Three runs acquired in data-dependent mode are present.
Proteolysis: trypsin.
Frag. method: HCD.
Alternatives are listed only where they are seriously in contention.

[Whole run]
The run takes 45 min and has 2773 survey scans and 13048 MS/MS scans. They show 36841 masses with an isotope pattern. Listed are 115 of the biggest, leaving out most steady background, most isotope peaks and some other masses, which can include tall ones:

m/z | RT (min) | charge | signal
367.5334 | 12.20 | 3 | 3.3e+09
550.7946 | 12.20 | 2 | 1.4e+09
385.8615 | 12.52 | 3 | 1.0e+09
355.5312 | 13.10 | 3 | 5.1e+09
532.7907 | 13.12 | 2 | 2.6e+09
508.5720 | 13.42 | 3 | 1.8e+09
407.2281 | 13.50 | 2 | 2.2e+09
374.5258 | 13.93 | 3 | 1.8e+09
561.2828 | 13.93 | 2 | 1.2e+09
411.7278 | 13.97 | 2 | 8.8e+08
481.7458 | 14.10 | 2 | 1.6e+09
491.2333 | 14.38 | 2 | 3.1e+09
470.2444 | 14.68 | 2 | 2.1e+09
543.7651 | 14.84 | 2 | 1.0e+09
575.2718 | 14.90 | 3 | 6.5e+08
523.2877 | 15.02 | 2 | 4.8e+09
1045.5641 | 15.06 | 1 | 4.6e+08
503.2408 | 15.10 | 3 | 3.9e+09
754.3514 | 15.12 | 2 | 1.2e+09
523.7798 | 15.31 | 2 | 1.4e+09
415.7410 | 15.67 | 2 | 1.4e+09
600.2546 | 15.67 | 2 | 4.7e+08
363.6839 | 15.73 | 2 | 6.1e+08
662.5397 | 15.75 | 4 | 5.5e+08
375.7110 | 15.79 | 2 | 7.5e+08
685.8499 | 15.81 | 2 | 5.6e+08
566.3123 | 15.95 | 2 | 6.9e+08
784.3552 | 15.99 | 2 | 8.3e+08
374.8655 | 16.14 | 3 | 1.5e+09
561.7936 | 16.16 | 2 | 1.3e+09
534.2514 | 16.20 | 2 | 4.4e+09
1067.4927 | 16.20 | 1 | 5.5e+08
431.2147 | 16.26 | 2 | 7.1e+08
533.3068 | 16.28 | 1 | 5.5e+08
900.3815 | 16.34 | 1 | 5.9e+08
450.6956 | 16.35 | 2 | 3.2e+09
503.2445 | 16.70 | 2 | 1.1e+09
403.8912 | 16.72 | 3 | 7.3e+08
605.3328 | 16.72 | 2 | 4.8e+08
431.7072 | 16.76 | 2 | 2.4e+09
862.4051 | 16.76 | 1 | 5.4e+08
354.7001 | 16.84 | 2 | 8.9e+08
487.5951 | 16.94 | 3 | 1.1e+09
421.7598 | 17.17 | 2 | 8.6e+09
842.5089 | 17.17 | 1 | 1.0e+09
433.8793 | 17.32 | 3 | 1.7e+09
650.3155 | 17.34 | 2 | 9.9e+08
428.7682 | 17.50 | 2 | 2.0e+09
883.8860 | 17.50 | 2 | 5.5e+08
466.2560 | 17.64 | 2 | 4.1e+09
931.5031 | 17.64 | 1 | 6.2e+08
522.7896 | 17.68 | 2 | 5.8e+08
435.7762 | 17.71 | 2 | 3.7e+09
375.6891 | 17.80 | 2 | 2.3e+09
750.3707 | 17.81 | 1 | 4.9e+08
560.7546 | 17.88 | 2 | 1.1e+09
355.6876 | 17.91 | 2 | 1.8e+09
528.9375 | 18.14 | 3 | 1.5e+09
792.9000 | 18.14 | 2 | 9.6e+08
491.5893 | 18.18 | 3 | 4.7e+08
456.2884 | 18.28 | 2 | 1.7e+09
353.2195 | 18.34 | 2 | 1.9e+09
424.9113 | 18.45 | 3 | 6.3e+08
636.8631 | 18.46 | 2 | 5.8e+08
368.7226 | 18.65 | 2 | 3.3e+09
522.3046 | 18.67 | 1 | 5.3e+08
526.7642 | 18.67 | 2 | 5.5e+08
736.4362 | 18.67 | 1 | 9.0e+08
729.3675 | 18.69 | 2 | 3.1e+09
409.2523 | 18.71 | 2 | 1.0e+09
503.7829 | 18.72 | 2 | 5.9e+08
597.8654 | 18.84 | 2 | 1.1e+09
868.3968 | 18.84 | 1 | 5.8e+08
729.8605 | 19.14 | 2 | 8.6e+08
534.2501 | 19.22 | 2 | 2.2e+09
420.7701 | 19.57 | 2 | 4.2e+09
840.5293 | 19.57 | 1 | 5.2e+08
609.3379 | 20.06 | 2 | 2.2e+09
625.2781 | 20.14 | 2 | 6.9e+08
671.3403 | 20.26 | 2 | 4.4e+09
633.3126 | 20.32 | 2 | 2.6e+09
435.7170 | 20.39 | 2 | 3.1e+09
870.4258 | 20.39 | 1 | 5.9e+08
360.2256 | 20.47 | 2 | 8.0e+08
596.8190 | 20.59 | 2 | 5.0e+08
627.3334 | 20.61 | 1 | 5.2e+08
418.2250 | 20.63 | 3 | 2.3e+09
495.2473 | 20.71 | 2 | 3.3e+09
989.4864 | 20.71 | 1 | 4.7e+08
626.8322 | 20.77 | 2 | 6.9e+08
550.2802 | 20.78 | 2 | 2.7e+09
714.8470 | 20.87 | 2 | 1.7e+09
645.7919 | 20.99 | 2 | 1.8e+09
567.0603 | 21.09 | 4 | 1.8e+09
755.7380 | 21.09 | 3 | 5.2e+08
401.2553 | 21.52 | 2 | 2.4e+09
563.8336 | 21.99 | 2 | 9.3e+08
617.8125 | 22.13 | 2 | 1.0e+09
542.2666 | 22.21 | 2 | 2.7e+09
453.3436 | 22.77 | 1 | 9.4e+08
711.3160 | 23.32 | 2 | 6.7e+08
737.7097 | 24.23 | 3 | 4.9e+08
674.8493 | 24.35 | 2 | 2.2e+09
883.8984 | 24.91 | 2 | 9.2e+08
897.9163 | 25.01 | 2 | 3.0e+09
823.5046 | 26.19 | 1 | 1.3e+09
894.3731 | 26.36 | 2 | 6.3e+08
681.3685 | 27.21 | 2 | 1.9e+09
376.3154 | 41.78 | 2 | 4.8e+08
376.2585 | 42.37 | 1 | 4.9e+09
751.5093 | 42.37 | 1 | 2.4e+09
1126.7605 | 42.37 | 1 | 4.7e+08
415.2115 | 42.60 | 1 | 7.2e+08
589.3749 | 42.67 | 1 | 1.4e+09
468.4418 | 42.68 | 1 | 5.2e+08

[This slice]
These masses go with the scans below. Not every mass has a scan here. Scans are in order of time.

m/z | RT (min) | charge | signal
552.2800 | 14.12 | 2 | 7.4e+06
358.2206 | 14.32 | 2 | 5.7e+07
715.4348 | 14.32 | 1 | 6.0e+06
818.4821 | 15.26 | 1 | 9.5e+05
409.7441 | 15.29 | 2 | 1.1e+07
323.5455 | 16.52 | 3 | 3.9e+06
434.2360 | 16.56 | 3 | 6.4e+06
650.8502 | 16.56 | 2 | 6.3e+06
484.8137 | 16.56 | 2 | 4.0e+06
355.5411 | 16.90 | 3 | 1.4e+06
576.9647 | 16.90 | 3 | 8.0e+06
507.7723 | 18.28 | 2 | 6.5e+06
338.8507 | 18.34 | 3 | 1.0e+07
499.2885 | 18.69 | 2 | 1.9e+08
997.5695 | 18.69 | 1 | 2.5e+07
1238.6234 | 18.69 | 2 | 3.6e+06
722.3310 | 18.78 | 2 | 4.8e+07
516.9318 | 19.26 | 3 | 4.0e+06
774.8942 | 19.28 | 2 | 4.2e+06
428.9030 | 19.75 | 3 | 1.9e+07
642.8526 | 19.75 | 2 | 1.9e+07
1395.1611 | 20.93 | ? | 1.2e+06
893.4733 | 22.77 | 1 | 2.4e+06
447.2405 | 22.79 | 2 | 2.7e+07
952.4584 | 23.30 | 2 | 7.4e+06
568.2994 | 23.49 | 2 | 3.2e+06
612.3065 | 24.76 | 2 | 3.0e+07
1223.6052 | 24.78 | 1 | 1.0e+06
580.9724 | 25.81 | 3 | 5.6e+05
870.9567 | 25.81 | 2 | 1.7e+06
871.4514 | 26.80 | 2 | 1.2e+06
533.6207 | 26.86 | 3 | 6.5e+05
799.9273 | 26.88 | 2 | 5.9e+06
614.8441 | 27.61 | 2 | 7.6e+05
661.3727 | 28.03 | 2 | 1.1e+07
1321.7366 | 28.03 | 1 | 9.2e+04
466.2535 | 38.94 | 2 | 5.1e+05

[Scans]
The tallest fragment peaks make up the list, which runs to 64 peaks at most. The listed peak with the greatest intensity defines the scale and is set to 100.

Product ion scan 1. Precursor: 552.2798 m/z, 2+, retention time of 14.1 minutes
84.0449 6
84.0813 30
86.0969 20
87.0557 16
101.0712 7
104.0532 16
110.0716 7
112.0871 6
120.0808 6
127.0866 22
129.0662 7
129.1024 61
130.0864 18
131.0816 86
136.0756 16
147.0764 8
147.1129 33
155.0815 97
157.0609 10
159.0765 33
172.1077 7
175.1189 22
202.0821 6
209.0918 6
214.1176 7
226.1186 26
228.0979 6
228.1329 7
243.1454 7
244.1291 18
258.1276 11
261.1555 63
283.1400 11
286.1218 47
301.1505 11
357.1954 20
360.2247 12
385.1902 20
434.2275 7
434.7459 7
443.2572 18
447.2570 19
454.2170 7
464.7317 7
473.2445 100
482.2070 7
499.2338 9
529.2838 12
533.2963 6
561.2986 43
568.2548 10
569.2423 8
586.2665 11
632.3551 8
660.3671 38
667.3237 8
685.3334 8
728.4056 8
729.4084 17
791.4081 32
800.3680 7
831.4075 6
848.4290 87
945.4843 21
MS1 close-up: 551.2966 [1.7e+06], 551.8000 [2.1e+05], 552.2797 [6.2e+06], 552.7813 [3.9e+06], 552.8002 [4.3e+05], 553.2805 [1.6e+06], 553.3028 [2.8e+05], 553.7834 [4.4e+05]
Explained peaks: {"147.11": "y1", "261.16": "y2", "360.22": "y3", "447.26": "y4", "561.30": "y5", "660.37": "y6", "791.41": "y7", "848.43": "y8", "945.48": "y9", "473.24": "y9(2+)", "159.08": "b2", "129.10": "y1-18", "130.09": "y1-17", "243.15": "y2-18", "244.13": "y2-17", "831.41": "y8-17", "464.73": "y9-17(2+)", "131.08": "a2", "228.13": "a3", "127.09": "internal-PG-28", "155.08": "internal-PG", "202.08": "internal-NS", "214.12": "internal-VN", "226.12": "internal-APG", "283.14": "internal-VNS-18", "286.12": "internal-PGM", "301.15": "internal-VNS", "385.19": "internal-PGMV", "499.23": "internal-PGMVN", "586.27": "internal-PGMVNS", "84.08": "K-17 immonium", "87.06": "N immonium", "104.05": "M immonium"}
Candidate sequences:
  SAPGMVNSVNK (99%)

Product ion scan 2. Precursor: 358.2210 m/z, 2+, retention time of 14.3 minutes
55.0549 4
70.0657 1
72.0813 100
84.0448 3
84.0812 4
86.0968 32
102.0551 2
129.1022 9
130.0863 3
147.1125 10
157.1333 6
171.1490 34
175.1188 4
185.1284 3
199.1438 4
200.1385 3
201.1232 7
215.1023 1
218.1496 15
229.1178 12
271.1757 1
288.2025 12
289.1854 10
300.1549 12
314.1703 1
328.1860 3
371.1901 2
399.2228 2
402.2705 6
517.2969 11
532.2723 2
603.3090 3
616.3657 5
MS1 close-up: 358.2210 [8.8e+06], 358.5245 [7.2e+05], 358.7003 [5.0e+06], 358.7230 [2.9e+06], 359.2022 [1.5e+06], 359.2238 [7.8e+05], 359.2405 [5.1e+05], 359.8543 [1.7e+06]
Explained peaks: {"147.11": "y1", "218.15": "y2", "289.19": "y3", "402.27": "y4", "517.30": "y5", "616.37": "y6", "199.14": "b2", "314.17": "b3", "129.10": "y1-18", "130.09": "y1-17", "200.14": "y2-18", "201.12": "y2-17", "271.18": "y3-18", "171.15": "a2", "157.13": "internal-LA-28", "185.13": "internal-LA", "215.10": "internal-VD", "229.12": "internal-DL", "300.15": "internal-DLA", "328.19": "internal-VDL", "371.19": "internal-DLAA", "399.22": "internal-VDLA", "72.08": "V immonium", "84.08": "K-17 immonium", "86.10": "L/I immonium"}
Candidate sequences:
  VVDLAAK (95%)

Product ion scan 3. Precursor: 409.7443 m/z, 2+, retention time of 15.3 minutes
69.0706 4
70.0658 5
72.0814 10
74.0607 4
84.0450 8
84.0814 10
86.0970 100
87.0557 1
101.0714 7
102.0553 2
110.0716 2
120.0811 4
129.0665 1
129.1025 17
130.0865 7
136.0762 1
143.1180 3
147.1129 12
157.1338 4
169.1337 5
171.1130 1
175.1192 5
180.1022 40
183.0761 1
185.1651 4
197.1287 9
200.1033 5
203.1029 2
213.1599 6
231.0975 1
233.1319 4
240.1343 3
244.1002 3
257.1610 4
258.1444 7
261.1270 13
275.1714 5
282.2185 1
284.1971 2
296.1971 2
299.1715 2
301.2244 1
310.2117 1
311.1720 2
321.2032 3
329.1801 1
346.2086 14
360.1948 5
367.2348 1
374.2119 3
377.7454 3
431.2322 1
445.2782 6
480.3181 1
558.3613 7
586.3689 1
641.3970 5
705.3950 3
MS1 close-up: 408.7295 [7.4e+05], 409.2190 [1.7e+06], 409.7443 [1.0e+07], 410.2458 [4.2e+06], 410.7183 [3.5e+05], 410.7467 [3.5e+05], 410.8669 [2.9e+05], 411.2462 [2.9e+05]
Explained peaks: {"147.11": "y1", "275.17": "y2", "346.21": "y3", "445.28": "y4", "558.36": "y5", "705.40": "y6", "261.13": "b2", "374.21": "b3", "129.10": "y1-18", "130.09": "y1-17", "257.16": "y2-18", "258.14": "y2-17", "329.18": "y3-17", "641.40": "y6-64", "197.13": "b2-64", "310.21": "b3-64", "480.32": "b5-64", "233.13": "a2", "377.75": "precursor-64(2+)", "143.12": "internal-VA-28", "171.11": "internal-VA", "185.17": "internal-LV-28", "200.10": "internal-AQ", "213.16": "internal-LV", "284.20": "internal-LVA", "299.17": "internal-VAQ", "360.19": "internal-M[Oxidation]LV", "431.23": "internal-M[Oxidation]LVA", "72.08": "V immonium", "84.05": "Q-17 immonium", "84.08": "K-17 immonium", "86.10": "L/I immonium", "101.07": "Q immonium"}
Candidate sequences:
  IM[Oxidation]LVAQK (99%)

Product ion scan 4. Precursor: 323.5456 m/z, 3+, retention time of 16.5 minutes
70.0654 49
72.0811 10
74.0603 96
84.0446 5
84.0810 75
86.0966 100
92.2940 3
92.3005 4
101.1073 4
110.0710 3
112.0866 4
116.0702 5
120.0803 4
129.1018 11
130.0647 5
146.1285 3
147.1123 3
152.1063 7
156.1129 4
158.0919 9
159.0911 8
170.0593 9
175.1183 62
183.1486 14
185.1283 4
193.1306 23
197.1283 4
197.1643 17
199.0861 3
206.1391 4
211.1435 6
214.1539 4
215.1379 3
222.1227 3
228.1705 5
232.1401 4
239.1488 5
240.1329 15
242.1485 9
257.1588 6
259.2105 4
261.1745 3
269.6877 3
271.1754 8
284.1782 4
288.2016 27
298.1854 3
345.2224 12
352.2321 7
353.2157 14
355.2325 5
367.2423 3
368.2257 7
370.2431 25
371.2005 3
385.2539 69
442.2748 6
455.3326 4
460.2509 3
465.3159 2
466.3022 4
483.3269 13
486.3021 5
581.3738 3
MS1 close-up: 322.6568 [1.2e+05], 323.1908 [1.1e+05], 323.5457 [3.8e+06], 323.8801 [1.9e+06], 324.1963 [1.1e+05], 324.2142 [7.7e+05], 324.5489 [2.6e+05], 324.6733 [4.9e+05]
Explained peaks: {"175.12": "y1", "288.20": "y2", "385.25": "y3", "193.13": "y3(2+)", "486.30": "y4", "257.16": "b2", "370.24": "b3", "483.33": "b4", "158.09": "y1-17", "271.18": "y2-17", "367.24": "y3-18", "368.23": "y3-17", "581.37": "y5-18", "239.15": "b2-18", "240.13": "b2-17", "120.08": "b2-18(2+)", "352.23": "b3-18", "353.22": "b3-17", "465.32": "b4-18", "466.30": "b4-17", "284.18": "b5-17(2+)", "101.11": "a1", "455.33": "a4", "183.15": "internal-PL-28", "197.13": "internal-LT-18", "211.14": "internal-PL", "214.15": "internal-QL-28", "215.14": "internal-LT", "242.15": "internal-QL", "355.23": "internal-QLL", "70.07": "P immonium", "74.06": "T immonium", "84.04": "Q-17 immonium", "84.08": "K-17 immonium", "86.10": "L/I immonium", "112.09": "R-17 immonium"}
Candidate sequences:
  KQLLTPLR (99%)

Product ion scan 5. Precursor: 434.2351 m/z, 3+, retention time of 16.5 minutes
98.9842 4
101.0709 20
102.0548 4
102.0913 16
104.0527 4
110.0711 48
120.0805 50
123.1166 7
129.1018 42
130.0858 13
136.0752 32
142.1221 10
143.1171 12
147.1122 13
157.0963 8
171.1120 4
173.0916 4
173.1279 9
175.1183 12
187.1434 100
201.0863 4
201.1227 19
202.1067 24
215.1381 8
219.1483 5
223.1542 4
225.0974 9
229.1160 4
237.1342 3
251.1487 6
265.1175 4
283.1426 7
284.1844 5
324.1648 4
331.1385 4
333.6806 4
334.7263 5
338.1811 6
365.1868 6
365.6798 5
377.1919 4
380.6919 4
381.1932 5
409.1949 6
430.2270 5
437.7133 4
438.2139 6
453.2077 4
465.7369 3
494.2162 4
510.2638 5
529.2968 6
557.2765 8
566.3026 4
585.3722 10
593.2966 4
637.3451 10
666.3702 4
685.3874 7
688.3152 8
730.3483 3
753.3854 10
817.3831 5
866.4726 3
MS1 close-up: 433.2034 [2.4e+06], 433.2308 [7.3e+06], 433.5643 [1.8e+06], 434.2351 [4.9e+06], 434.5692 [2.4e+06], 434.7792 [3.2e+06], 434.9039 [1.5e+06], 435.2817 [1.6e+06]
Explained peaks: {"147.11": "y1", "365.19": "y3", "593.30": "y5", "730.35": "y6", "365.68": "y6(2+)", "817.38": "y7", "409.19": "y7(2+)", "465.74": "y8(2+)", "215.14": "b2", "129.10": "y1-18", "130.09": "y1-17", "430.23": "y4-64", "529.30": "y5-64", "333.68": "y6-64(2+)", "753.39": "y7-64", "866.47": "y8-64", "187.14": "a2", "324.16": "internal-SHV", "338.18": "internal-ISH", "453.21": "internal-SHVE", "102.05": "E immonium", "104.05": "M immonium", "110.07": "H immonium"}
Candidate sequences:
  TIGVISHVEAM[Oxidation]K (99%)

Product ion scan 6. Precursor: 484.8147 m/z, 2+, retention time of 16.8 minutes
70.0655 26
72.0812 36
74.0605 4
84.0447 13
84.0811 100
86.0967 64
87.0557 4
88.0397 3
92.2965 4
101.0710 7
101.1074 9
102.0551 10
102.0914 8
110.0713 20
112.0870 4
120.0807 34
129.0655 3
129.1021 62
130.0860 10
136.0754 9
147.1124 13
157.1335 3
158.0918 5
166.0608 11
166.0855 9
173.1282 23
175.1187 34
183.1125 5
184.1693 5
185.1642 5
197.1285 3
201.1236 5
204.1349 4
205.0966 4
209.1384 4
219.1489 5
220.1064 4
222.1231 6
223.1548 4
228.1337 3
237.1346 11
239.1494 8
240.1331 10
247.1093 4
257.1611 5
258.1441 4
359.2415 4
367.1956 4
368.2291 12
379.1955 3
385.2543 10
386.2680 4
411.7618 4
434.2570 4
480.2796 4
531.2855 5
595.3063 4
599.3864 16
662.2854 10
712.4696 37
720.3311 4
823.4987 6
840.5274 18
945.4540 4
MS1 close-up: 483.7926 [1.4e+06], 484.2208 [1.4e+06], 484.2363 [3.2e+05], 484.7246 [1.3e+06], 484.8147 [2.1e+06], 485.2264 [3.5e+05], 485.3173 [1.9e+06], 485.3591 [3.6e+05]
Same neutral mass as scan 4, in a different charge state and at about the same time. Recurring here: that scan's b2, y1 and y3.
Explained peaks: {"175.12": "y1", "385.25": "y3", "599.39": "y5", "712.47": "y6", "840.53": "y7", "257.16": "b2", "158.09": "y1-17", "368.23": "y3-17", "823.50": "y7-17", "411.76": "y7-18(2+)", "239.15": "b2-18", "240.13": "b2-17", "101.11": "a1", "70.07": "P immonium", "74.06": "T immonium", "84.04": "Q-17 immonium", "84.08": "K-17 immonium", "86.10": "L/I immonium", "101.07": "Q immonium", "112.09": "R-17 immonium"}
Candidate sequences:
  KQLLTPLR (99%)

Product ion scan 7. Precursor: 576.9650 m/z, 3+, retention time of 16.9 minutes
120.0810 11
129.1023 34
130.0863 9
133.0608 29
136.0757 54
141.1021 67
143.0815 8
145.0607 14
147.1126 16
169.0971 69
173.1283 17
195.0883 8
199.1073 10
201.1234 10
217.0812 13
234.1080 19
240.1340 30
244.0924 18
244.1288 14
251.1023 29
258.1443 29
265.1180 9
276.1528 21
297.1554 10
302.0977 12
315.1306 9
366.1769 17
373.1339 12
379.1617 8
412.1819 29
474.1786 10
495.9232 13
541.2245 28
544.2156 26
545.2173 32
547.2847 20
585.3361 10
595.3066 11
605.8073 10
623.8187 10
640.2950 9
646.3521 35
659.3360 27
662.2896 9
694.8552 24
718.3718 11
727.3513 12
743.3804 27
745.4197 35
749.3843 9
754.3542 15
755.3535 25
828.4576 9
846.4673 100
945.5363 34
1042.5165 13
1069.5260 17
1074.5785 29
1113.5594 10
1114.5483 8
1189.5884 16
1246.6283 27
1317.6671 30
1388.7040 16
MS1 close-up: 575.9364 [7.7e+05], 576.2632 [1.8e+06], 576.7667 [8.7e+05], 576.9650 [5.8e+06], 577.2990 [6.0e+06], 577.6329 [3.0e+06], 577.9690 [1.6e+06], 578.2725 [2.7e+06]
Explained peaks: {"147.11": "y1", "276.15": "y2", "547.28": "y4", "646.35": "y5", "745.42": "y6", "846.47": "y7", "945.54": "y8", "1074.58": "y9", "595.31": "y10(2+)", "1246.63": "y11", "623.82": "y11(2+)", "1317.67": "y12", "659.34": "y12(2+)", "1388.70": "y13", "694.86": "y13(2+)", "743.38": "y14(2+)", "495.92": "y14(3+)", "145.06": "b2", "244.13": "b3", "129.10": "y1-18", "130.09": "y1-17", "258.14": "y2-18", "828.46": "y7-18", "141.10": "internal-PA-28", "143.08": "internal-AA", "169.10": "internal-PA", "173.13": "internal-VT-28", "201.12": "internal-VT", "240.13": "internal-PAA", "244.09": "internal-AGD", "297.16": "internal-PAAG", "302.10": "internal-GDE", "315.13": "internal-AAGD", "373.13": "internal-AGDE", "412.18": "internal-PAAGD", "541.22": "internal-PAAGDE"}
Candidate sequences:
  SGVPAAGDEVTVVRDEK (99%)

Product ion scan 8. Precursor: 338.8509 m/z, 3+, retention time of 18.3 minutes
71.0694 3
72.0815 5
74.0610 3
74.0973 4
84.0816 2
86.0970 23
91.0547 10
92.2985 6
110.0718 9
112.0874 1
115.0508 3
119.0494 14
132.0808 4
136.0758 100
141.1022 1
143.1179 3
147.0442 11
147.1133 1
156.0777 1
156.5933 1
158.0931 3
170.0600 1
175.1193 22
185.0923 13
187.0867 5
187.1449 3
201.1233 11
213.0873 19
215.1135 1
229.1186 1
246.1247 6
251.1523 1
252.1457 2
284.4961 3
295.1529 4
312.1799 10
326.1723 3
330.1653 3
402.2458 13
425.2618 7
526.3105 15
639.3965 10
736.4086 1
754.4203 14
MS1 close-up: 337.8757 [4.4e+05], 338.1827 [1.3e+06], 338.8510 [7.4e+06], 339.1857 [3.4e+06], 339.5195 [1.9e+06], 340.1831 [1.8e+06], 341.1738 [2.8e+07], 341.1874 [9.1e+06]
Explained peaks: {"175.12": "y1", "312.18": "y2", "156.59": "y2(2+)", "425.26": "y3", "526.31": "y4", "639.40": "y5", "754.42": "y6", "252.15": "y6(3+)", "284.50": "y7(3+)", "158.09": "y1-17", "295.15": "y2-17", "736.41": "y6-18", "185.09": "internal-PD-28", "201.12": "internal-DL-28", "213.09": "internal-PD", "229.12": "internal-DL", "251.15": "internal-LH", "326.17": "internal-PDL", "330.17": "internal-DLT", "74.06": "T immonium", "86.10": "L/I immonium", "110.07": "H immonium", "112.09": "R-17 immonium", "136.08": "Y immonium"}
Candidate sequences:
  YPDLTLHR (99%)

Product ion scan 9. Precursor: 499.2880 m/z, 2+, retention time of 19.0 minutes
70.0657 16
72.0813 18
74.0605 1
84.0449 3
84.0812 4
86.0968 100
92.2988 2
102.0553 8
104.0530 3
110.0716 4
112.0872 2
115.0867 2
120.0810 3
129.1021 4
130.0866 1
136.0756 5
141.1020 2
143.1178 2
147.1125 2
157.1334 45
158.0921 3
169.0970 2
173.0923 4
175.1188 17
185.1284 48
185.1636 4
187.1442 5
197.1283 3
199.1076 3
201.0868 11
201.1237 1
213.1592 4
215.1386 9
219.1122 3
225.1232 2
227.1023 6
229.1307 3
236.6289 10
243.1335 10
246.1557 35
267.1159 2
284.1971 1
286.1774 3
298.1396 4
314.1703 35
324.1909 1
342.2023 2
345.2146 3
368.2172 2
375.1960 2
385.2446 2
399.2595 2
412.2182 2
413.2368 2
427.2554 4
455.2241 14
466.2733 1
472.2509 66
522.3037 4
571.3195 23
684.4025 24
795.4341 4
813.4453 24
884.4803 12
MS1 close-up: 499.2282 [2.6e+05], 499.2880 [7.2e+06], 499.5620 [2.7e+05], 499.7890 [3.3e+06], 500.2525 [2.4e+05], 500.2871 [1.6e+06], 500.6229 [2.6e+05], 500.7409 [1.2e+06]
Explained peaks: {"175.12": "y1", "246.16": "y2", "375.20": "y3", "472.25": "y4", "236.63": "y4(2+)", "571.32": "y5", "684.40": "y6", "813.45": "y7", "884.48": "y8", "185.13": "b2", "314.17": "b3", "427.26": "b4", "158.09": "y1-17", "229.13": "y2-17", "455.22": "y4-17", "795.43": "y7-18", "157.13": "a2", "286.18": "a3", "399.26": "a4", "173.09": "internal-AE-28", "185.16": "internal-LV-28", "197.13": "internal-VP", "199.11": "internal-PE-28", "201.09": "internal-AE", "213.16": "internal-LV", "215.14": "internal-EL-28", "225.12": "internal-EL-18", "227.10": "internal-PE", "243.13": "internal-EL", "298.14": "internal-PEA", "324.19": "internal-ELV-18", "342.20": "internal-ELV", "413.24": "internal-AELV", "70.07": "P immonium", "72.08": "V immonium", "84.04": "E-18 immonium", "86.10": "L/I immonium", "102.06": "E immonium", "112.09": "R-17 immonium"}
Candidate sequences:
  LAELVPEAR (99%)

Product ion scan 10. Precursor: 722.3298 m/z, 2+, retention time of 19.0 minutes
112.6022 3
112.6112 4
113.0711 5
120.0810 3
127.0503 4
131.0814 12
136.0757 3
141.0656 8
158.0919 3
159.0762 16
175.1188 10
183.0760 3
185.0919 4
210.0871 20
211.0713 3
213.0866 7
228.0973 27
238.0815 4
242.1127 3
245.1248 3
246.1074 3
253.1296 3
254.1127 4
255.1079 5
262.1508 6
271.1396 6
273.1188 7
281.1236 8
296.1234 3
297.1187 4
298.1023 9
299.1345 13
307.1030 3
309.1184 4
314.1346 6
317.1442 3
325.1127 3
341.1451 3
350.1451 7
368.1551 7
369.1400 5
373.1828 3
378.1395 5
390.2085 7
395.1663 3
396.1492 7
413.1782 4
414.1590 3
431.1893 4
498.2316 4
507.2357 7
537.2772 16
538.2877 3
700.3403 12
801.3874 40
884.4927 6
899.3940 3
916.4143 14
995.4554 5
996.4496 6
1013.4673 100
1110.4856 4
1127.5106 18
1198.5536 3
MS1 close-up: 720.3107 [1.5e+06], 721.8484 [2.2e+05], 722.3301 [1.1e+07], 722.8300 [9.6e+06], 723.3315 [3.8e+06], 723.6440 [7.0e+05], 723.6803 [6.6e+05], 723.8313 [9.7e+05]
Explained peaks: {"175.12": "y1", "262.15": "y2", "390.21": "y3", "537.28": "y4", "700.34": "y5", "801.39": "y6", "916.41": "y7", "1013.47": "y8", "507.24": "y8(2+)", "1127.51": "y9", "1198.55": "y10", "159.08": "b2", "246.11": "b3", "317.14": "b4", "431.19": "b5", "158.09": "y1-17", "245.12": "y2-17", "373.18": "y3-17", "899.39": "y7-17", "995.46": "y8-18", "996.45": "y8-17", "498.23": "y8-18(2+)", "1110.49": "y9-17", "141.07": "b2-18", "228.10": "b3-18", "299.13": "b4-18", "413.18": "b5-18", "414.16": "b5-17", "131.08": "a2", "185.09": "internal-PD-28", "213.09": "internal-PD", "255.11": "internal-SAN-18", "273.12": "internal-SAN", "296.12": "internal-PDT-18", "314.13": "internal-PDT", "120.08": "F immonium", "136.08": "Y immonium"}
Candidate sequences:
  GTSANPDTYFQSR (99%)

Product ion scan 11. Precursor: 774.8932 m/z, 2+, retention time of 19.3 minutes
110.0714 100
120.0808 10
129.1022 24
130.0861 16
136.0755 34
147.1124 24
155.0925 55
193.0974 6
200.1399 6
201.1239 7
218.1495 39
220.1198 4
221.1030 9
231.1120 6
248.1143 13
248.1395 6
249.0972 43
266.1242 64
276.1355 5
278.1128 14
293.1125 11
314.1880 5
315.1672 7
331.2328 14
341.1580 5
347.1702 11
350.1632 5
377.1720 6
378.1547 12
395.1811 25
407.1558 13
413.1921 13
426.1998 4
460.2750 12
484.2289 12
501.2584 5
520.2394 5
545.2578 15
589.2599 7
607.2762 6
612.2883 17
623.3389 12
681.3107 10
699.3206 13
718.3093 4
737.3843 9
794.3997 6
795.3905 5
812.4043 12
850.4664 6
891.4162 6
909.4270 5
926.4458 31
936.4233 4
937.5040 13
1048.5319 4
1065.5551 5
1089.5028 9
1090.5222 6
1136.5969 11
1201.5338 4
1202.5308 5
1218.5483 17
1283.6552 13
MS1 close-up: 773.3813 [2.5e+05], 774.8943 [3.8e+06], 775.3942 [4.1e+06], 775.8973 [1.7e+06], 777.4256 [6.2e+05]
Explained peaks: {"147.11": "y1", "218.15": "y2", "331.23": "y3", "460.28": "y4", "623.34": "y5", "737.38": "y6", "850.47": "y7", "937.50": "y8", "1065.56": "y9", "1136.60": "y10", "1283.66": "y11", "266.12": "b2", "413.19": "b3", "484.23": "b4", "612.29": "b5", "699.32": "b6", "350.16": "b6(2+)", "812.40": "b7", "926.45": "b8", "1089.50": "b9", "545.26": "b9(2+)", "1218.55": "b10", "129.10": "y1-18", "130.09": "y1-17", "200.14": "y2-18", "201.12": "y2-17", "1048.53": "y9-17", "248.11": "b2-18", "249.10": "b2-17", "395.18": "b3-18", "681.31": "b6-18", "341.16": "b6-18(2+)", "794.40": "b7-18", "909.43": "b8-17", "1201.53": "b10-17", "248.14": "internal-QF-28", "276.14": "internal-QF", "278.11": "internal-NY", "293.11": "internal-YE", "315.17": "internal-SLN", "347.17": "internal-QFA", "407.16": "internal-NYE", "520.24": "internal-LNYE", "110.07": "H immonium", "120.08": "F immonium", "136.08": "Y immonium", "1202.53": "b10-17 M+1"}
Candidate sequences:
  HQFAQSLNYEIAK (99%)

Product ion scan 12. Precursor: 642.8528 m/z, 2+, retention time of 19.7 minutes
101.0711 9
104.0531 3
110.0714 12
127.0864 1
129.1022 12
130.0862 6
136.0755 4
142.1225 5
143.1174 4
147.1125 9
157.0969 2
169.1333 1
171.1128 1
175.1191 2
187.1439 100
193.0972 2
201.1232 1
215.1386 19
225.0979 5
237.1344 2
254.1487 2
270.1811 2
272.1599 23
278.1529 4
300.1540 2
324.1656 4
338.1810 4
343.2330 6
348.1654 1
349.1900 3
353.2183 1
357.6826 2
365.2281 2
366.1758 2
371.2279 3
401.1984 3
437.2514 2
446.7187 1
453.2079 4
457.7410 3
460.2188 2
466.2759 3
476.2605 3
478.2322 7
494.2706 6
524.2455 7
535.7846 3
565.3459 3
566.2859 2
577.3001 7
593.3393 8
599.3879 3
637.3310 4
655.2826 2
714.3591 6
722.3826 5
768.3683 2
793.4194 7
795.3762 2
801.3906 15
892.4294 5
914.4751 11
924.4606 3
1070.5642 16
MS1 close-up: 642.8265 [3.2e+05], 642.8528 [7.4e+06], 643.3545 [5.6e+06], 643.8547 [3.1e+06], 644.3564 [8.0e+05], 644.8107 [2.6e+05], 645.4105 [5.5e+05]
Against scan 5, this peptide measures about 15.99 Da lighter. Shared peaks include that scan's b2 and y1. Moved by the same mass, divided by the ion's charge: scan 5's y3 to 349.19, y5 to 577.30, y6 to 714.36, y6(2+) to 357.68, y7 to 801.39.
Explained peaks: {"147.11": "y1", "278.15": "y2", "349.19": "y3", "478.23": "y4", "577.30": "y5", "714.36": "y6", "357.68": "y6(2+)", "801.39": "y7", "401.20": "y7(2+)", "914.48": "y8", "457.74": "y8(2+)", "1070.56": "y10", "535.78": "y10(2+)", "215.14": "b2", "272.16": "b3", "371.23": "b4", "129.10": "y1-18", "130.09": "y1-17", "460.22": "y4-18", "254.15": "b3-18", "353.22": "b4-18", "187.14": "a2", "343.23": "a4", "143.12": "internal-IG-28", "157.10": "internal-GV", "171.11": "internal-IG", "201.12": "internal-IS", "225.10": "internal-SH", "237.13": "internal-HV", "270.18": "internal-IGV", "300.15": "internal-VEA", "324.17": "internal-SHV", "338.18": "internal-ISH", "348.17": "internal-HVE-18", "366.18": "internal-HVE", "437.25": "internal-VISH", "453.21": "internal-SHVE", "104.05": "M immonium", "110.07": "H immonium"}
Candidate sequences:
  TIGVISHVEAMK (99%)

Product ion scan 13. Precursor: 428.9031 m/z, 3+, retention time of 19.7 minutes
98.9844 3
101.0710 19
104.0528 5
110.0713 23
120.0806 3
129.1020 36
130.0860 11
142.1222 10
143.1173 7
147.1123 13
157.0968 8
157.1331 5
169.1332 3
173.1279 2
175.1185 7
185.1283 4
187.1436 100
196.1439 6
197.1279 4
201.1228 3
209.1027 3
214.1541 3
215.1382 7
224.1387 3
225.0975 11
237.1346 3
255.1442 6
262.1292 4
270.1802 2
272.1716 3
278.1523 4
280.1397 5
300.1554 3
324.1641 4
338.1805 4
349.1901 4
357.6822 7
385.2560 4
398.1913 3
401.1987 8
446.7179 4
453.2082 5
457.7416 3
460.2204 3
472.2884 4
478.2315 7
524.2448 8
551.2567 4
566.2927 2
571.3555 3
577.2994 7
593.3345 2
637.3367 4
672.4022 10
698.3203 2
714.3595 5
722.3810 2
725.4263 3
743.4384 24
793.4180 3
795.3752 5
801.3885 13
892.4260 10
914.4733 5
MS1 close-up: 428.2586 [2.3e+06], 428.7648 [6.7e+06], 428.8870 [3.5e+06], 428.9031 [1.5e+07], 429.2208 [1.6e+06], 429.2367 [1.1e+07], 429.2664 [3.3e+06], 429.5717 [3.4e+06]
Same neutral mass as scan 12, in a different charge state and at about the same time. Shared peaks include that scan's y4, y5, y6, y6(2+), y7, y7(2+), y8 and y8(2+).
Explained peaks: {"147.11": "y1", "278.15": "y2", "349.19": "y3", "478.23": "y4", "577.30": "y5", "714.36": "y6", "357.68": "y6(2+)", "801.39": "y7", "401.20": "y7(2+)", "914.47": "y8", "457.74": "y8(2+)", "215.14": "b2", "129.10": "y1-18", "130.09": "y1-17", "460.22": "y4-18", "197.13": "b2-18", "187.14": "a2", "157.10": "internal-GV", "173.13": "internal-IS-28", "201.12": "internal-IS", "225.10": "internal-SH", "237.13": "internal-HV", "270.18": "internal-IGV", "300.16": "internal-VEA", "324.16": "internal-SHV", "338.18": "internal-ISH", "453.21": "internal-SHVE", "104.05": "M immonium", "110.07": "H immonium"}
Candidate sequences:
  TIGVISHVEAMK (99%)

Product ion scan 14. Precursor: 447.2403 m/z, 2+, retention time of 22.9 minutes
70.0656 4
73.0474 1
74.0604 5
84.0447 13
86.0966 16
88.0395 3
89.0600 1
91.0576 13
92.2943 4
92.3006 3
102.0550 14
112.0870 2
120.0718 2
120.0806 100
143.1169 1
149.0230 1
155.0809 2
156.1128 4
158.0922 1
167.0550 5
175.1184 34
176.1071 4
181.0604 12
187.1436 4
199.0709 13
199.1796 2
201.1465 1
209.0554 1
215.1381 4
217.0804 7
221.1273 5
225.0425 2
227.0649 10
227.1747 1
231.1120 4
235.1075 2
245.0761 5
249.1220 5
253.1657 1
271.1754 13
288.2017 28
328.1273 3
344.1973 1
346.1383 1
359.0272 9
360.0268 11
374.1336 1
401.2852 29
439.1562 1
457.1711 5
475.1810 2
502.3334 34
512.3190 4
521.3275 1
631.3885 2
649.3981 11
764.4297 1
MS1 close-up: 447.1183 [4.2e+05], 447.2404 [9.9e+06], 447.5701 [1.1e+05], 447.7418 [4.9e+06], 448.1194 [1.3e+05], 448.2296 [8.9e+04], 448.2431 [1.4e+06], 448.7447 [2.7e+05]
Explained peaks: {"175.12": "y1", "288.20": "y2", "401.29": "y3", "502.33": "y4", "649.40": "y5", "764.43": "y6", "245.08": "b2", "158.09": "y1-17", "271.18": "y2-17", "631.39": "y5-18", "227.06": "b2-18", "374.13": "b3-18", "475.18": "b4-18", "102.06": "a1", "217.08": "a2", "187.14": "internal-TL-28", "199.18": "internal-LL-28", "215.14": "internal-TL", "221.13": "internal-FT-28", "227.17": "internal-LL", "231.11": "internal-FT-18", "249.12": "internal-FT", "74.06": "T immonium", "84.04": "E-18 immonium", "86.10": "L/I immonium", "88.04": "D immonium", "112.09": "R-17 immonium", "120.08": "F immonium"}
Candidate sequences:
  EDFTLLR (99%)

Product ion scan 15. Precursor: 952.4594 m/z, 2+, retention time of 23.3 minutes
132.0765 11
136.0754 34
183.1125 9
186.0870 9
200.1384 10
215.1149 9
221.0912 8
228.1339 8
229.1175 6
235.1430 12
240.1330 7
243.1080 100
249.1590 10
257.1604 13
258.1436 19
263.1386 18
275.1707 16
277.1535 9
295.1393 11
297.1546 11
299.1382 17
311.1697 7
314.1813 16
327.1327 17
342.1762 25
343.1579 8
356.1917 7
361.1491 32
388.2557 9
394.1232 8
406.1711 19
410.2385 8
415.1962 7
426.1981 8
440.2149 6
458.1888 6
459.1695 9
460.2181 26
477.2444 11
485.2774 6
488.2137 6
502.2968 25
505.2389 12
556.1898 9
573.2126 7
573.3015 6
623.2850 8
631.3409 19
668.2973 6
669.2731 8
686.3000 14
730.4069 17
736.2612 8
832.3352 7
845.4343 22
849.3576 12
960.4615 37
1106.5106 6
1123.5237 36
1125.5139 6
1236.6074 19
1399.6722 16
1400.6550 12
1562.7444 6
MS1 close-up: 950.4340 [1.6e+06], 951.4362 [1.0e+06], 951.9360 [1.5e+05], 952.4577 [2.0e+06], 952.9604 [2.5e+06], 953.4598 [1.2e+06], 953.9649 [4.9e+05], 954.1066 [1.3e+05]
Explained peaks: {"275.17": "y2", "388.26": "y3", "502.30": "y4", "631.34": "y5", "730.41": "y6", "845.43": "y7", "960.46": "y8", "1123.52": "y9", "1236.61": "y10", "1399.67": "y11", "1562.74": "y12", "243.11": "b3", "342.18": "b4", "505.24": "b5", "668.30": "b6", "257.16": "y2-18", "258.14": "y2-17", "488.21": "b5-17", "215.11": "a3", "314.18": "a4", "477.24": "a5", "186.09": "internal-GQ", "200.14": "internal-QV-28", "228.13": "internal-QV", "229.12": "internal-VE", "235.14": "internal-VY-28", "249.16": "internal-YL-28", "263.14": "internal-VY", "277.15": "internal-YL", "299.14": "internal-YY-28", "327.13": "internal-YY", "343.16": "internal-VEN", "356.19": "internal-NIQ", "394.12": "internal-YN[Deamidated]D", "426.20": "internal-VYY", "440.21": "internal-YYL", "458.19": "internal-DVEN", "459.17": "internal-N[Deamidated]DVE", "136.08": "Y immonium"}
Candidate sequences:
  GGQVYYLYN[Deamidated]DVENIQK (99%)

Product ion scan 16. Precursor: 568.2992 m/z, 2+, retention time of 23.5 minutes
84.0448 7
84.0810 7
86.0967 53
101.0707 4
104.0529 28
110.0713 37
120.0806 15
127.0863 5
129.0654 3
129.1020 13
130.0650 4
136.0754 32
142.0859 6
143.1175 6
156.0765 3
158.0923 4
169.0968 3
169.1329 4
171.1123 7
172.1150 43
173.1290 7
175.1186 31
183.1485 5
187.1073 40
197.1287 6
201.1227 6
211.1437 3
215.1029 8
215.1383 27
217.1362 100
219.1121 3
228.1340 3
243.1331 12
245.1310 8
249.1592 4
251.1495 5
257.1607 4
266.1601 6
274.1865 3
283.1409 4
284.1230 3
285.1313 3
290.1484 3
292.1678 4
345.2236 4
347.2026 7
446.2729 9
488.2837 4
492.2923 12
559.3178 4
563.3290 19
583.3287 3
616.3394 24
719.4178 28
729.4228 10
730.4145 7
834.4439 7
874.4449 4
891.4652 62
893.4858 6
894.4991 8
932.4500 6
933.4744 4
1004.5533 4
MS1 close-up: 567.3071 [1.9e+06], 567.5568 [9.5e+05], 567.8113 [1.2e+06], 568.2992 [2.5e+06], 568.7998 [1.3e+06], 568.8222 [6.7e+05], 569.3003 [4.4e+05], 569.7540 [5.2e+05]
Explained peaks: {"175.12": "y1", "274.19": "y2", "345.22": "y3", "492.29": "y4", "563.33": "y5", "719.42": "y7", "834.44": "y8", "891.47": "y9", "1004.55": "y10", "245.13": "b2", "158.09": "y1-17", "257.16": "y2-17", "874.44": "y9-17", "217.14": "a2", "143.12": "internal-IG-28", "171.11": "internal-IG", "219.11": "internal-AF", "228.13": "internal-GVA", "290.15": "internal-AFA", "86.10": "L/I immonium", "104.05": "M immonium", "120.08": "F immonium"}
Candidate sequences:
  MIGDGVAFAVR (99%)
Likely interfering peptide: DVSLLHKPTTQISDFHVATR, charge 4, m/z 567.05; its peaks: b2 215.10, y3 347.20, y4 446.27, y5 583.33, y8 932.45

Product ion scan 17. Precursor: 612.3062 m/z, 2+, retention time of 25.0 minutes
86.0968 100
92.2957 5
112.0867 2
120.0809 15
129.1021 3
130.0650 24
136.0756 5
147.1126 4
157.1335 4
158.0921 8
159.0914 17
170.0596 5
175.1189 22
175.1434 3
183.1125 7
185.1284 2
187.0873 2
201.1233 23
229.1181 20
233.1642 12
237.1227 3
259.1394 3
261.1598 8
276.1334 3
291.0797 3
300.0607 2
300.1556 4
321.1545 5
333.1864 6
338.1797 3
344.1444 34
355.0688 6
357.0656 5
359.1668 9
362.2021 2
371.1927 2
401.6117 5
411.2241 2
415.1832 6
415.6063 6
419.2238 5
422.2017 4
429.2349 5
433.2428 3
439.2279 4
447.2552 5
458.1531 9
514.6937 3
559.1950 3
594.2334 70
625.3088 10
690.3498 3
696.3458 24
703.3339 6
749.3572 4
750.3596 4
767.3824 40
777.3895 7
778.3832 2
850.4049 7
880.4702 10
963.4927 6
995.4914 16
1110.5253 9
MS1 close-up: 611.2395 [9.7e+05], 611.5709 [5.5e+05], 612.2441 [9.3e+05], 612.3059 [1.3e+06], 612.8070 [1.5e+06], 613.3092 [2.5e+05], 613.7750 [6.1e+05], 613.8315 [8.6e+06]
Explained peaks: {"175.12": "y1", "338.18": "y2", "439.23": "y3", "625.31": "y4", "696.35": "y5", "767.38": "y6", "880.47": "y7", "995.49": "y8", "1110.53": "y9", "229.12": "b2", "344.14": "b3", "158.09": "y1-17", "321.15": "y2-17", "422.20": "y3-17", "750.36": "y6-17", "201.12": "a2", "157.13": "internal-IA-28", "185.13": "internal-IA", "300.16": "internal-DIA", "371.19": "internal-DIAA", "415.18": "internal-DDIA", "86.10": "L/I immonium", "112.09": "R-17 immonium", "136.08": "Y immonium", "159.09": "W immonium"}
Candidate sequences:
  LDDIAAWTYR (99%)

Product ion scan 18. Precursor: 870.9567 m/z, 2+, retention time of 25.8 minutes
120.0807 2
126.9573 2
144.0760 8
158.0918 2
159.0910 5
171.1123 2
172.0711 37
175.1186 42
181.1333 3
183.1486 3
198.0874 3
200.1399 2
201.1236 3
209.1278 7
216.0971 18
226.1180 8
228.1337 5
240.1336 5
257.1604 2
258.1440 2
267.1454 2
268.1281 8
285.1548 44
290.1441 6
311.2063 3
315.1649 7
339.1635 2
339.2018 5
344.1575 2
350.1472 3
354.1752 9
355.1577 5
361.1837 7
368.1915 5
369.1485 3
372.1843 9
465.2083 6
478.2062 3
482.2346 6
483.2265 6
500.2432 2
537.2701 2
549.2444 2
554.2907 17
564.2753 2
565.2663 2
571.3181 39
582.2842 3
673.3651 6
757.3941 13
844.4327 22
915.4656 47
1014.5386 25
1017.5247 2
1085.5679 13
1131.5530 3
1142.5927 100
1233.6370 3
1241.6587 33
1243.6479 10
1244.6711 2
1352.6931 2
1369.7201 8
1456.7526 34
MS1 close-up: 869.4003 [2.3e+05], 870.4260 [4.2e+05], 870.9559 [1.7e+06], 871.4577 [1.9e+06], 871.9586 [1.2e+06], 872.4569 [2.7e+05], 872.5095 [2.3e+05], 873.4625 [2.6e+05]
Explained peaks: {"175.12": "y1", "290.14": "y2", "361.18": "y3", "571.32": "y5", "757.39": "y6", "844.43": "y7", "915.47": "y8", "1014.54": "y9", "1085.57": "y10", "1142.59": "y11", "1241.66": "y12", "1369.72": "y13", "1456.75": "y14", "172.07": "b2", "285.15": "b3", "372.18": "b4", "500.24": "b5", "158.09": "y1-17", "344.16": "y3-17", "554.29": "y5-17", "1352.69": "y13-17", "267.15": "b3-18", "268.13": "b3-17", "354.18": "b4-18", "355.16": "b4-17", "482.23": "b5-18", "582.28": "b6-17", "144.08": "a2", "257.16": "a3", "171.11": "internal-GI", "198.09": "internal-SQ-18", "200.14": "internal-QV-28", "201.12": "internal-IS", "216.10": "internal-SQ", "228.13": "internal-QV", "240.13": "internal-GIS-18", "258.14": "internal-GIS", "315.16": "internal-SQV", "159.09": "W immonium"}
Candidate sequences:
  NGISQVGAVASWPIADR (99%)

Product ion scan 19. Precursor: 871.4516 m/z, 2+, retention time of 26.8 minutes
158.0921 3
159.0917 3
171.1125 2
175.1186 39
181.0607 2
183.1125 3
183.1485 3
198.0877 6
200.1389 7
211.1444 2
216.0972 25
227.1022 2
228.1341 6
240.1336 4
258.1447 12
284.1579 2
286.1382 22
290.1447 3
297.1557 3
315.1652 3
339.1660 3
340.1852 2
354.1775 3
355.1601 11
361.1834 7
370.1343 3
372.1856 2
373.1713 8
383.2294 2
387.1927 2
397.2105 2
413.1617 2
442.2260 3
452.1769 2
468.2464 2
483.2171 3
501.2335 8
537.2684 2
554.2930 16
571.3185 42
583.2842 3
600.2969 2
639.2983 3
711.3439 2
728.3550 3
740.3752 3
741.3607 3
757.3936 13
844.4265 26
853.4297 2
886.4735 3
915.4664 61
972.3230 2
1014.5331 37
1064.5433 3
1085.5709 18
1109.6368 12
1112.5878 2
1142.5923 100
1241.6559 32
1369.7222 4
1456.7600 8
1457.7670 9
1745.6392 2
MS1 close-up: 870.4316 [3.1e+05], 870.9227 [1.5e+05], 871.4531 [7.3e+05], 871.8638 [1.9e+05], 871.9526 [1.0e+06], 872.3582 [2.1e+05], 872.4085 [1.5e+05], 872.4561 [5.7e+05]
Against scan 18, the neutral mass is about 0.99 Da heavier. Shared peaks include that scan's y7, y8, y9, y10, y11, y12, y13 and y14. Moved by the same mass: that scan's b3 to 286.14, b4 to 373.17, b5 to 501.23.
Explained peaks: {"175.12": "y1", "290.14": "y2", "361.18": "y3", "571.32": "y5", "757.39": "y6", "844.43": "y7", "915.47": "y8", "1014.53": "y9", "1085.57": "y10", "1142.59": "y11", "1241.66": "y12", "1369.72": "y13", "1456.76": "y14", "286.14": "b3", "373.17": "b4", "501.23": "b5", "600.30": "b6", "728.36": "b8", "158.09": "y1-17", "554.29": "y5-17", "740.38": "y6-17", "355.16": "b4-18", "483.22": "b5-18", "258.14": "a3", "171.11": "internal-GI", "183.15": "internal-PI-28", "198.09": "internal-SQ-18", "200.14": "internal-QV-28", "211.14": "internal-PI", "216.10": "internal-SQ", "228.13": "internal-QV", "297.16": "internal-SQV-18", "315.17": "internal-SQV", "372.19": "internal-SQVG", "159.09": "W immonium", "1457.77": "y14 M+1"}
Candidate sequences:
  N[Deamidated]GISQVGAVASWPIADR (98%)

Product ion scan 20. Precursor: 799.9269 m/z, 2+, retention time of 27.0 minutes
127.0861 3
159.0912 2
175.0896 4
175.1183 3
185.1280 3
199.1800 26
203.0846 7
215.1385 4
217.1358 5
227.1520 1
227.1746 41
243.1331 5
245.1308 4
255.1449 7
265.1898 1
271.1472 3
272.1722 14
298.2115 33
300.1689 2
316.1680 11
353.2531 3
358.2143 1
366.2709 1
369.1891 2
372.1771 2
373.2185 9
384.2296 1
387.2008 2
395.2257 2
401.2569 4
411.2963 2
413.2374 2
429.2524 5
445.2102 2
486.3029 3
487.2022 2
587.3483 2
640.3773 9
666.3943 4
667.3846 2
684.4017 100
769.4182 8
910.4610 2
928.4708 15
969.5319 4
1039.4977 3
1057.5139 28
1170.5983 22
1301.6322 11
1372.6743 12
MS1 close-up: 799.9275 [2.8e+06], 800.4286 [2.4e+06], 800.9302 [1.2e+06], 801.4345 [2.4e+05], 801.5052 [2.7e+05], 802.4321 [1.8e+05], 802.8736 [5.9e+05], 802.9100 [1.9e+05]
Explained peaks: {"175.12": "y1", "272.17": "y2", "373.22": "y3", "486.30": "y4", "587.35": "y5", "684.40": "y6", "928.47": "y8", "1057.51": "y9", "1170.60": "y10", "1301.63": "y11", "1372.67": "y12", "227.17": "b2", "298.21": "b3", "429.25": "b4", "255.14": "y2-17", "666.39": "y6-18", "910.46": "y8-18", "1039.50": "y9-18", "199.18": "a2", "401.26": "a4", "175.09": "internal-AM-28", "185.13": "internal-LA", "203.08": "internal-AM", "215.14": "internal-TL", "217.14": "internal-ML-28", "243.13": "internal-LE", "245.13": "internal-ML", "316.17": "internal-LAM", "372.18": "internal-LEE", "413.24": "internal-PTLT", "445.21": "internal-AMLE", "487.20": "internal-LEED"}
Candidate sequences:
  LLAMLEEDPTLTPR (99%)

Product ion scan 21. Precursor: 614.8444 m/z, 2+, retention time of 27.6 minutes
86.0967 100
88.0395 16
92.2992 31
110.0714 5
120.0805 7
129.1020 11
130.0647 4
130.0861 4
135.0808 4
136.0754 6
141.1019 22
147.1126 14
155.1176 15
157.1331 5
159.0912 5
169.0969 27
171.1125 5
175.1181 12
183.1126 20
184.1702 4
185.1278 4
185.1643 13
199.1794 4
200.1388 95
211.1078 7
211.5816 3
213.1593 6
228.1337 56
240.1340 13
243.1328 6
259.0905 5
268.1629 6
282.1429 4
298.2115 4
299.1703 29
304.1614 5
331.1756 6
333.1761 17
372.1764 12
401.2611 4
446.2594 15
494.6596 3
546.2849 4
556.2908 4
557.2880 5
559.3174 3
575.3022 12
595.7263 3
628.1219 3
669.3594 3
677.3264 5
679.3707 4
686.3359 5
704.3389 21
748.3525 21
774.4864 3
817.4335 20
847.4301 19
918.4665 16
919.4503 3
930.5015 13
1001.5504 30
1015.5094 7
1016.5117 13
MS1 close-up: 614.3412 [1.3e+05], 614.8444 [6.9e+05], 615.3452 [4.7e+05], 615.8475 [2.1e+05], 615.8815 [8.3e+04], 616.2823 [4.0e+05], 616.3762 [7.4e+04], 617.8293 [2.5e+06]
Explained peaks: {"147.11": "y1", "333.18": "y3", "446.26": "y4", "575.30": "y5", "704.34": "y6", "817.43": "y7", "1001.55": "y9", "228.13": "b2", "299.17": "b3", "129.10": "y1-18", "130.09": "y1-17", "557.29": "y5-18", "686.34": "y6-18", "211.11": "b2-17", "282.14": "b3-17", "200.14": "a2", "157.13": "internal-LA-28", "171.11": "internal-LG", "185.13": "internal-LA", "243.13": "internal-LE", "259.09": "internal-EE", "298.21": "internal-LAL", "372.18": "internal-LEE", "86.10": "L/I immonium"}
Candidate sequences:
  NLALLEELGEK (99%)
Likely interfering peptide: VLPAVAMLEER, charge 2, m/z 614.34; its peaks: y1 175.12, b2 213.16, y2 304.16, y4 546.28, y5 677.33, y7 847.43, y8 918.47

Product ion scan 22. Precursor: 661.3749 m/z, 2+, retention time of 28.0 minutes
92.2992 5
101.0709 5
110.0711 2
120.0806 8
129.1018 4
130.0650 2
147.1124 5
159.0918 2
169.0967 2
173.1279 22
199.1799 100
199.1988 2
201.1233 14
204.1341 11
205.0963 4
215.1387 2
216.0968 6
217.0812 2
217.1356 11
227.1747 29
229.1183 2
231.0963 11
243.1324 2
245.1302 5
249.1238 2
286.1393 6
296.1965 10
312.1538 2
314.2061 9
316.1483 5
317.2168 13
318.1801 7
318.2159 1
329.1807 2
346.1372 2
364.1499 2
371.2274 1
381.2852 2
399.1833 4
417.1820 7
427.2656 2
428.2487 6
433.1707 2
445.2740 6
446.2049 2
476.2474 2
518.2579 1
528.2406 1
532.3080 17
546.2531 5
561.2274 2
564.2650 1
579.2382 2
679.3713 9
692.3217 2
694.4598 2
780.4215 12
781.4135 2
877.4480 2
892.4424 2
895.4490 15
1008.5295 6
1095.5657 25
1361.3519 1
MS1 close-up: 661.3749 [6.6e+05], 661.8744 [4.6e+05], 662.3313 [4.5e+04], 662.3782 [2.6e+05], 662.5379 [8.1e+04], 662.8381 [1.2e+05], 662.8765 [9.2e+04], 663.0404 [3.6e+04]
Explained peaks: {"147.11": "y1", "204.13": "y2", "317.22": "y3", "445.27": "y4", "532.31": "y5", "679.37": "y6", "780.42": "y7", "895.45": "y8", "1008.53": "y9", "1095.57": "y10", "227.17": "b2", "314.21": "b3", "129.10": "y1-18", "427.27": "y4-18", "428.25": "y4-17", "296.20": "b3-18", "199.18": "a2", "173.13": "internal-IS-28", "201.12": "internal-IS", "216.10": "internal-SQ", "217.08": "internal-DT", "229.12": "internal-LD", "249.12": "internal-TF", "316.15": "internal-SLD", "329.18": "internal-SQL", "346.14": "internal-DTF-18", "364.15": "internal-DTF", "476.25": "internal-FSQL", "101.07": "Q immonium", "120.08": "F immonium"}
Candidate sequences:
  LISLDTFSQLGK (99%)

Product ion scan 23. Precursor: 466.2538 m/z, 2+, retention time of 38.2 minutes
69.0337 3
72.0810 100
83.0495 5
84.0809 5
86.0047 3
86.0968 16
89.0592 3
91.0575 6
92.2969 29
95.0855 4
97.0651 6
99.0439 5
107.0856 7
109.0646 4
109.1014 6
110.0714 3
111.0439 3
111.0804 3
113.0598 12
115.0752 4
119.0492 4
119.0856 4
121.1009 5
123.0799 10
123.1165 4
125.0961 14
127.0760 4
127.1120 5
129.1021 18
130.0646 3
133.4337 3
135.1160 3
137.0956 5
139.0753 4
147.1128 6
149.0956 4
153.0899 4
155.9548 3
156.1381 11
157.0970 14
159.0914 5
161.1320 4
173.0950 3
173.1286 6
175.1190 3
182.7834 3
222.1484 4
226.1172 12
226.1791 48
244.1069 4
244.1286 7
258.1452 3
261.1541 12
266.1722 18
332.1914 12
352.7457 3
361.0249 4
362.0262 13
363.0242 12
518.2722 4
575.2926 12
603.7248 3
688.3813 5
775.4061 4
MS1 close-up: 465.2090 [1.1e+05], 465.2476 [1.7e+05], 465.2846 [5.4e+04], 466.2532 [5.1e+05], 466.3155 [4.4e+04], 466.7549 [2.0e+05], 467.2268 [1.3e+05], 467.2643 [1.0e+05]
Explained peaks: {"147.11": "y1", "261.15": "y2", "332.19": "y3", "518.27": "y4", "575.29": "y5", "688.38": "y6", "775.41": "y7", "157.10": "b2", "244.13": "b3", "226.12": "b3-18", "129.10": "a2", "244.11": "internal-GW", "258.15": "internal-GSL", "72.08": "V immonium", "84.08": "K-17 immonium", "86.10": "L/I immonium", "159.09": "W immonium"}
Candidate sequences:
  VGSLGWANK (99%)

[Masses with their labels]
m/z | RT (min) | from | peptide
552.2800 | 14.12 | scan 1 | SAPGMVNSVNK
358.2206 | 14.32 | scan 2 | VVDLAAK
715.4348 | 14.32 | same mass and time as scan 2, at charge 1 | VVDLAAK
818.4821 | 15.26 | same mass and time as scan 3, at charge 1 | IM[Oxidation]LVAQK
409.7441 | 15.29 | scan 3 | IM[Oxidation]LVAQK
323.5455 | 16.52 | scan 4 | KQLLTPLR
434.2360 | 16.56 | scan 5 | TIGVISHVEAM[Oxidation]K
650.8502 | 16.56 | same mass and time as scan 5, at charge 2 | TIGVISHVEAM[Oxidation]K
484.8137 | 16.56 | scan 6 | KQLLTPLR
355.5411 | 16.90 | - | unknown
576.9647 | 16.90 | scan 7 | SGVPAAGDEVTVVRDEK
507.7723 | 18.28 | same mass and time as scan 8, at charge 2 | YPDLTLHR
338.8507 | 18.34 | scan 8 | YPDLTLHR
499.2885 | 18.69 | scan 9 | LAELVPEAR
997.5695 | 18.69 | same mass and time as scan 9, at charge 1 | LAELVPEAR
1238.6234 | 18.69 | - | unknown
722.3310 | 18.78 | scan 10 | GTSANPDTYFQSR
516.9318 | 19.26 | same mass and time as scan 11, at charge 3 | HQFAQSLNYEIAK
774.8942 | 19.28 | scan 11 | HQFAQSLNYEIAK
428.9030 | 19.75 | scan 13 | TIGVISHVEAMK
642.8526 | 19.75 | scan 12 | TIGVISHVEAMK
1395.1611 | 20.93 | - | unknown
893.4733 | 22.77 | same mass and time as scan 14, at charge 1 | EDFTLLR
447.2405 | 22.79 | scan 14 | EDFTLLR
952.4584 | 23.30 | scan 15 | GGQVYYLYN[Deamidated]DVENIQK
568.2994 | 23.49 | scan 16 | MIGDGVAFAVR
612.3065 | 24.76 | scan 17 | LDDIAAWTYR
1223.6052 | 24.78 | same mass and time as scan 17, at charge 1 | LDDIAAWTYR
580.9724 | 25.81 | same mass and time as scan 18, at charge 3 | NGISQVGAVASWPIADR
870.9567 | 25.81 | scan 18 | NGISQVGAVASWPIADR
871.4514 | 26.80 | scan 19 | N[Deamidated]GISQVGAVASWPIADR
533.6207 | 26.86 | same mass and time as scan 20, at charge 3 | LLAMLEEDPTLTPR
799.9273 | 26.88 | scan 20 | LLAMLEEDPTLTPR
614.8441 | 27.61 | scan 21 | NLALLEELGEK
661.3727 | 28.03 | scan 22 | LISLDTFSQLGK
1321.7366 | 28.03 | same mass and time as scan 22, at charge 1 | LISLDTFSQLGK
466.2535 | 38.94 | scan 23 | VGSLGWANK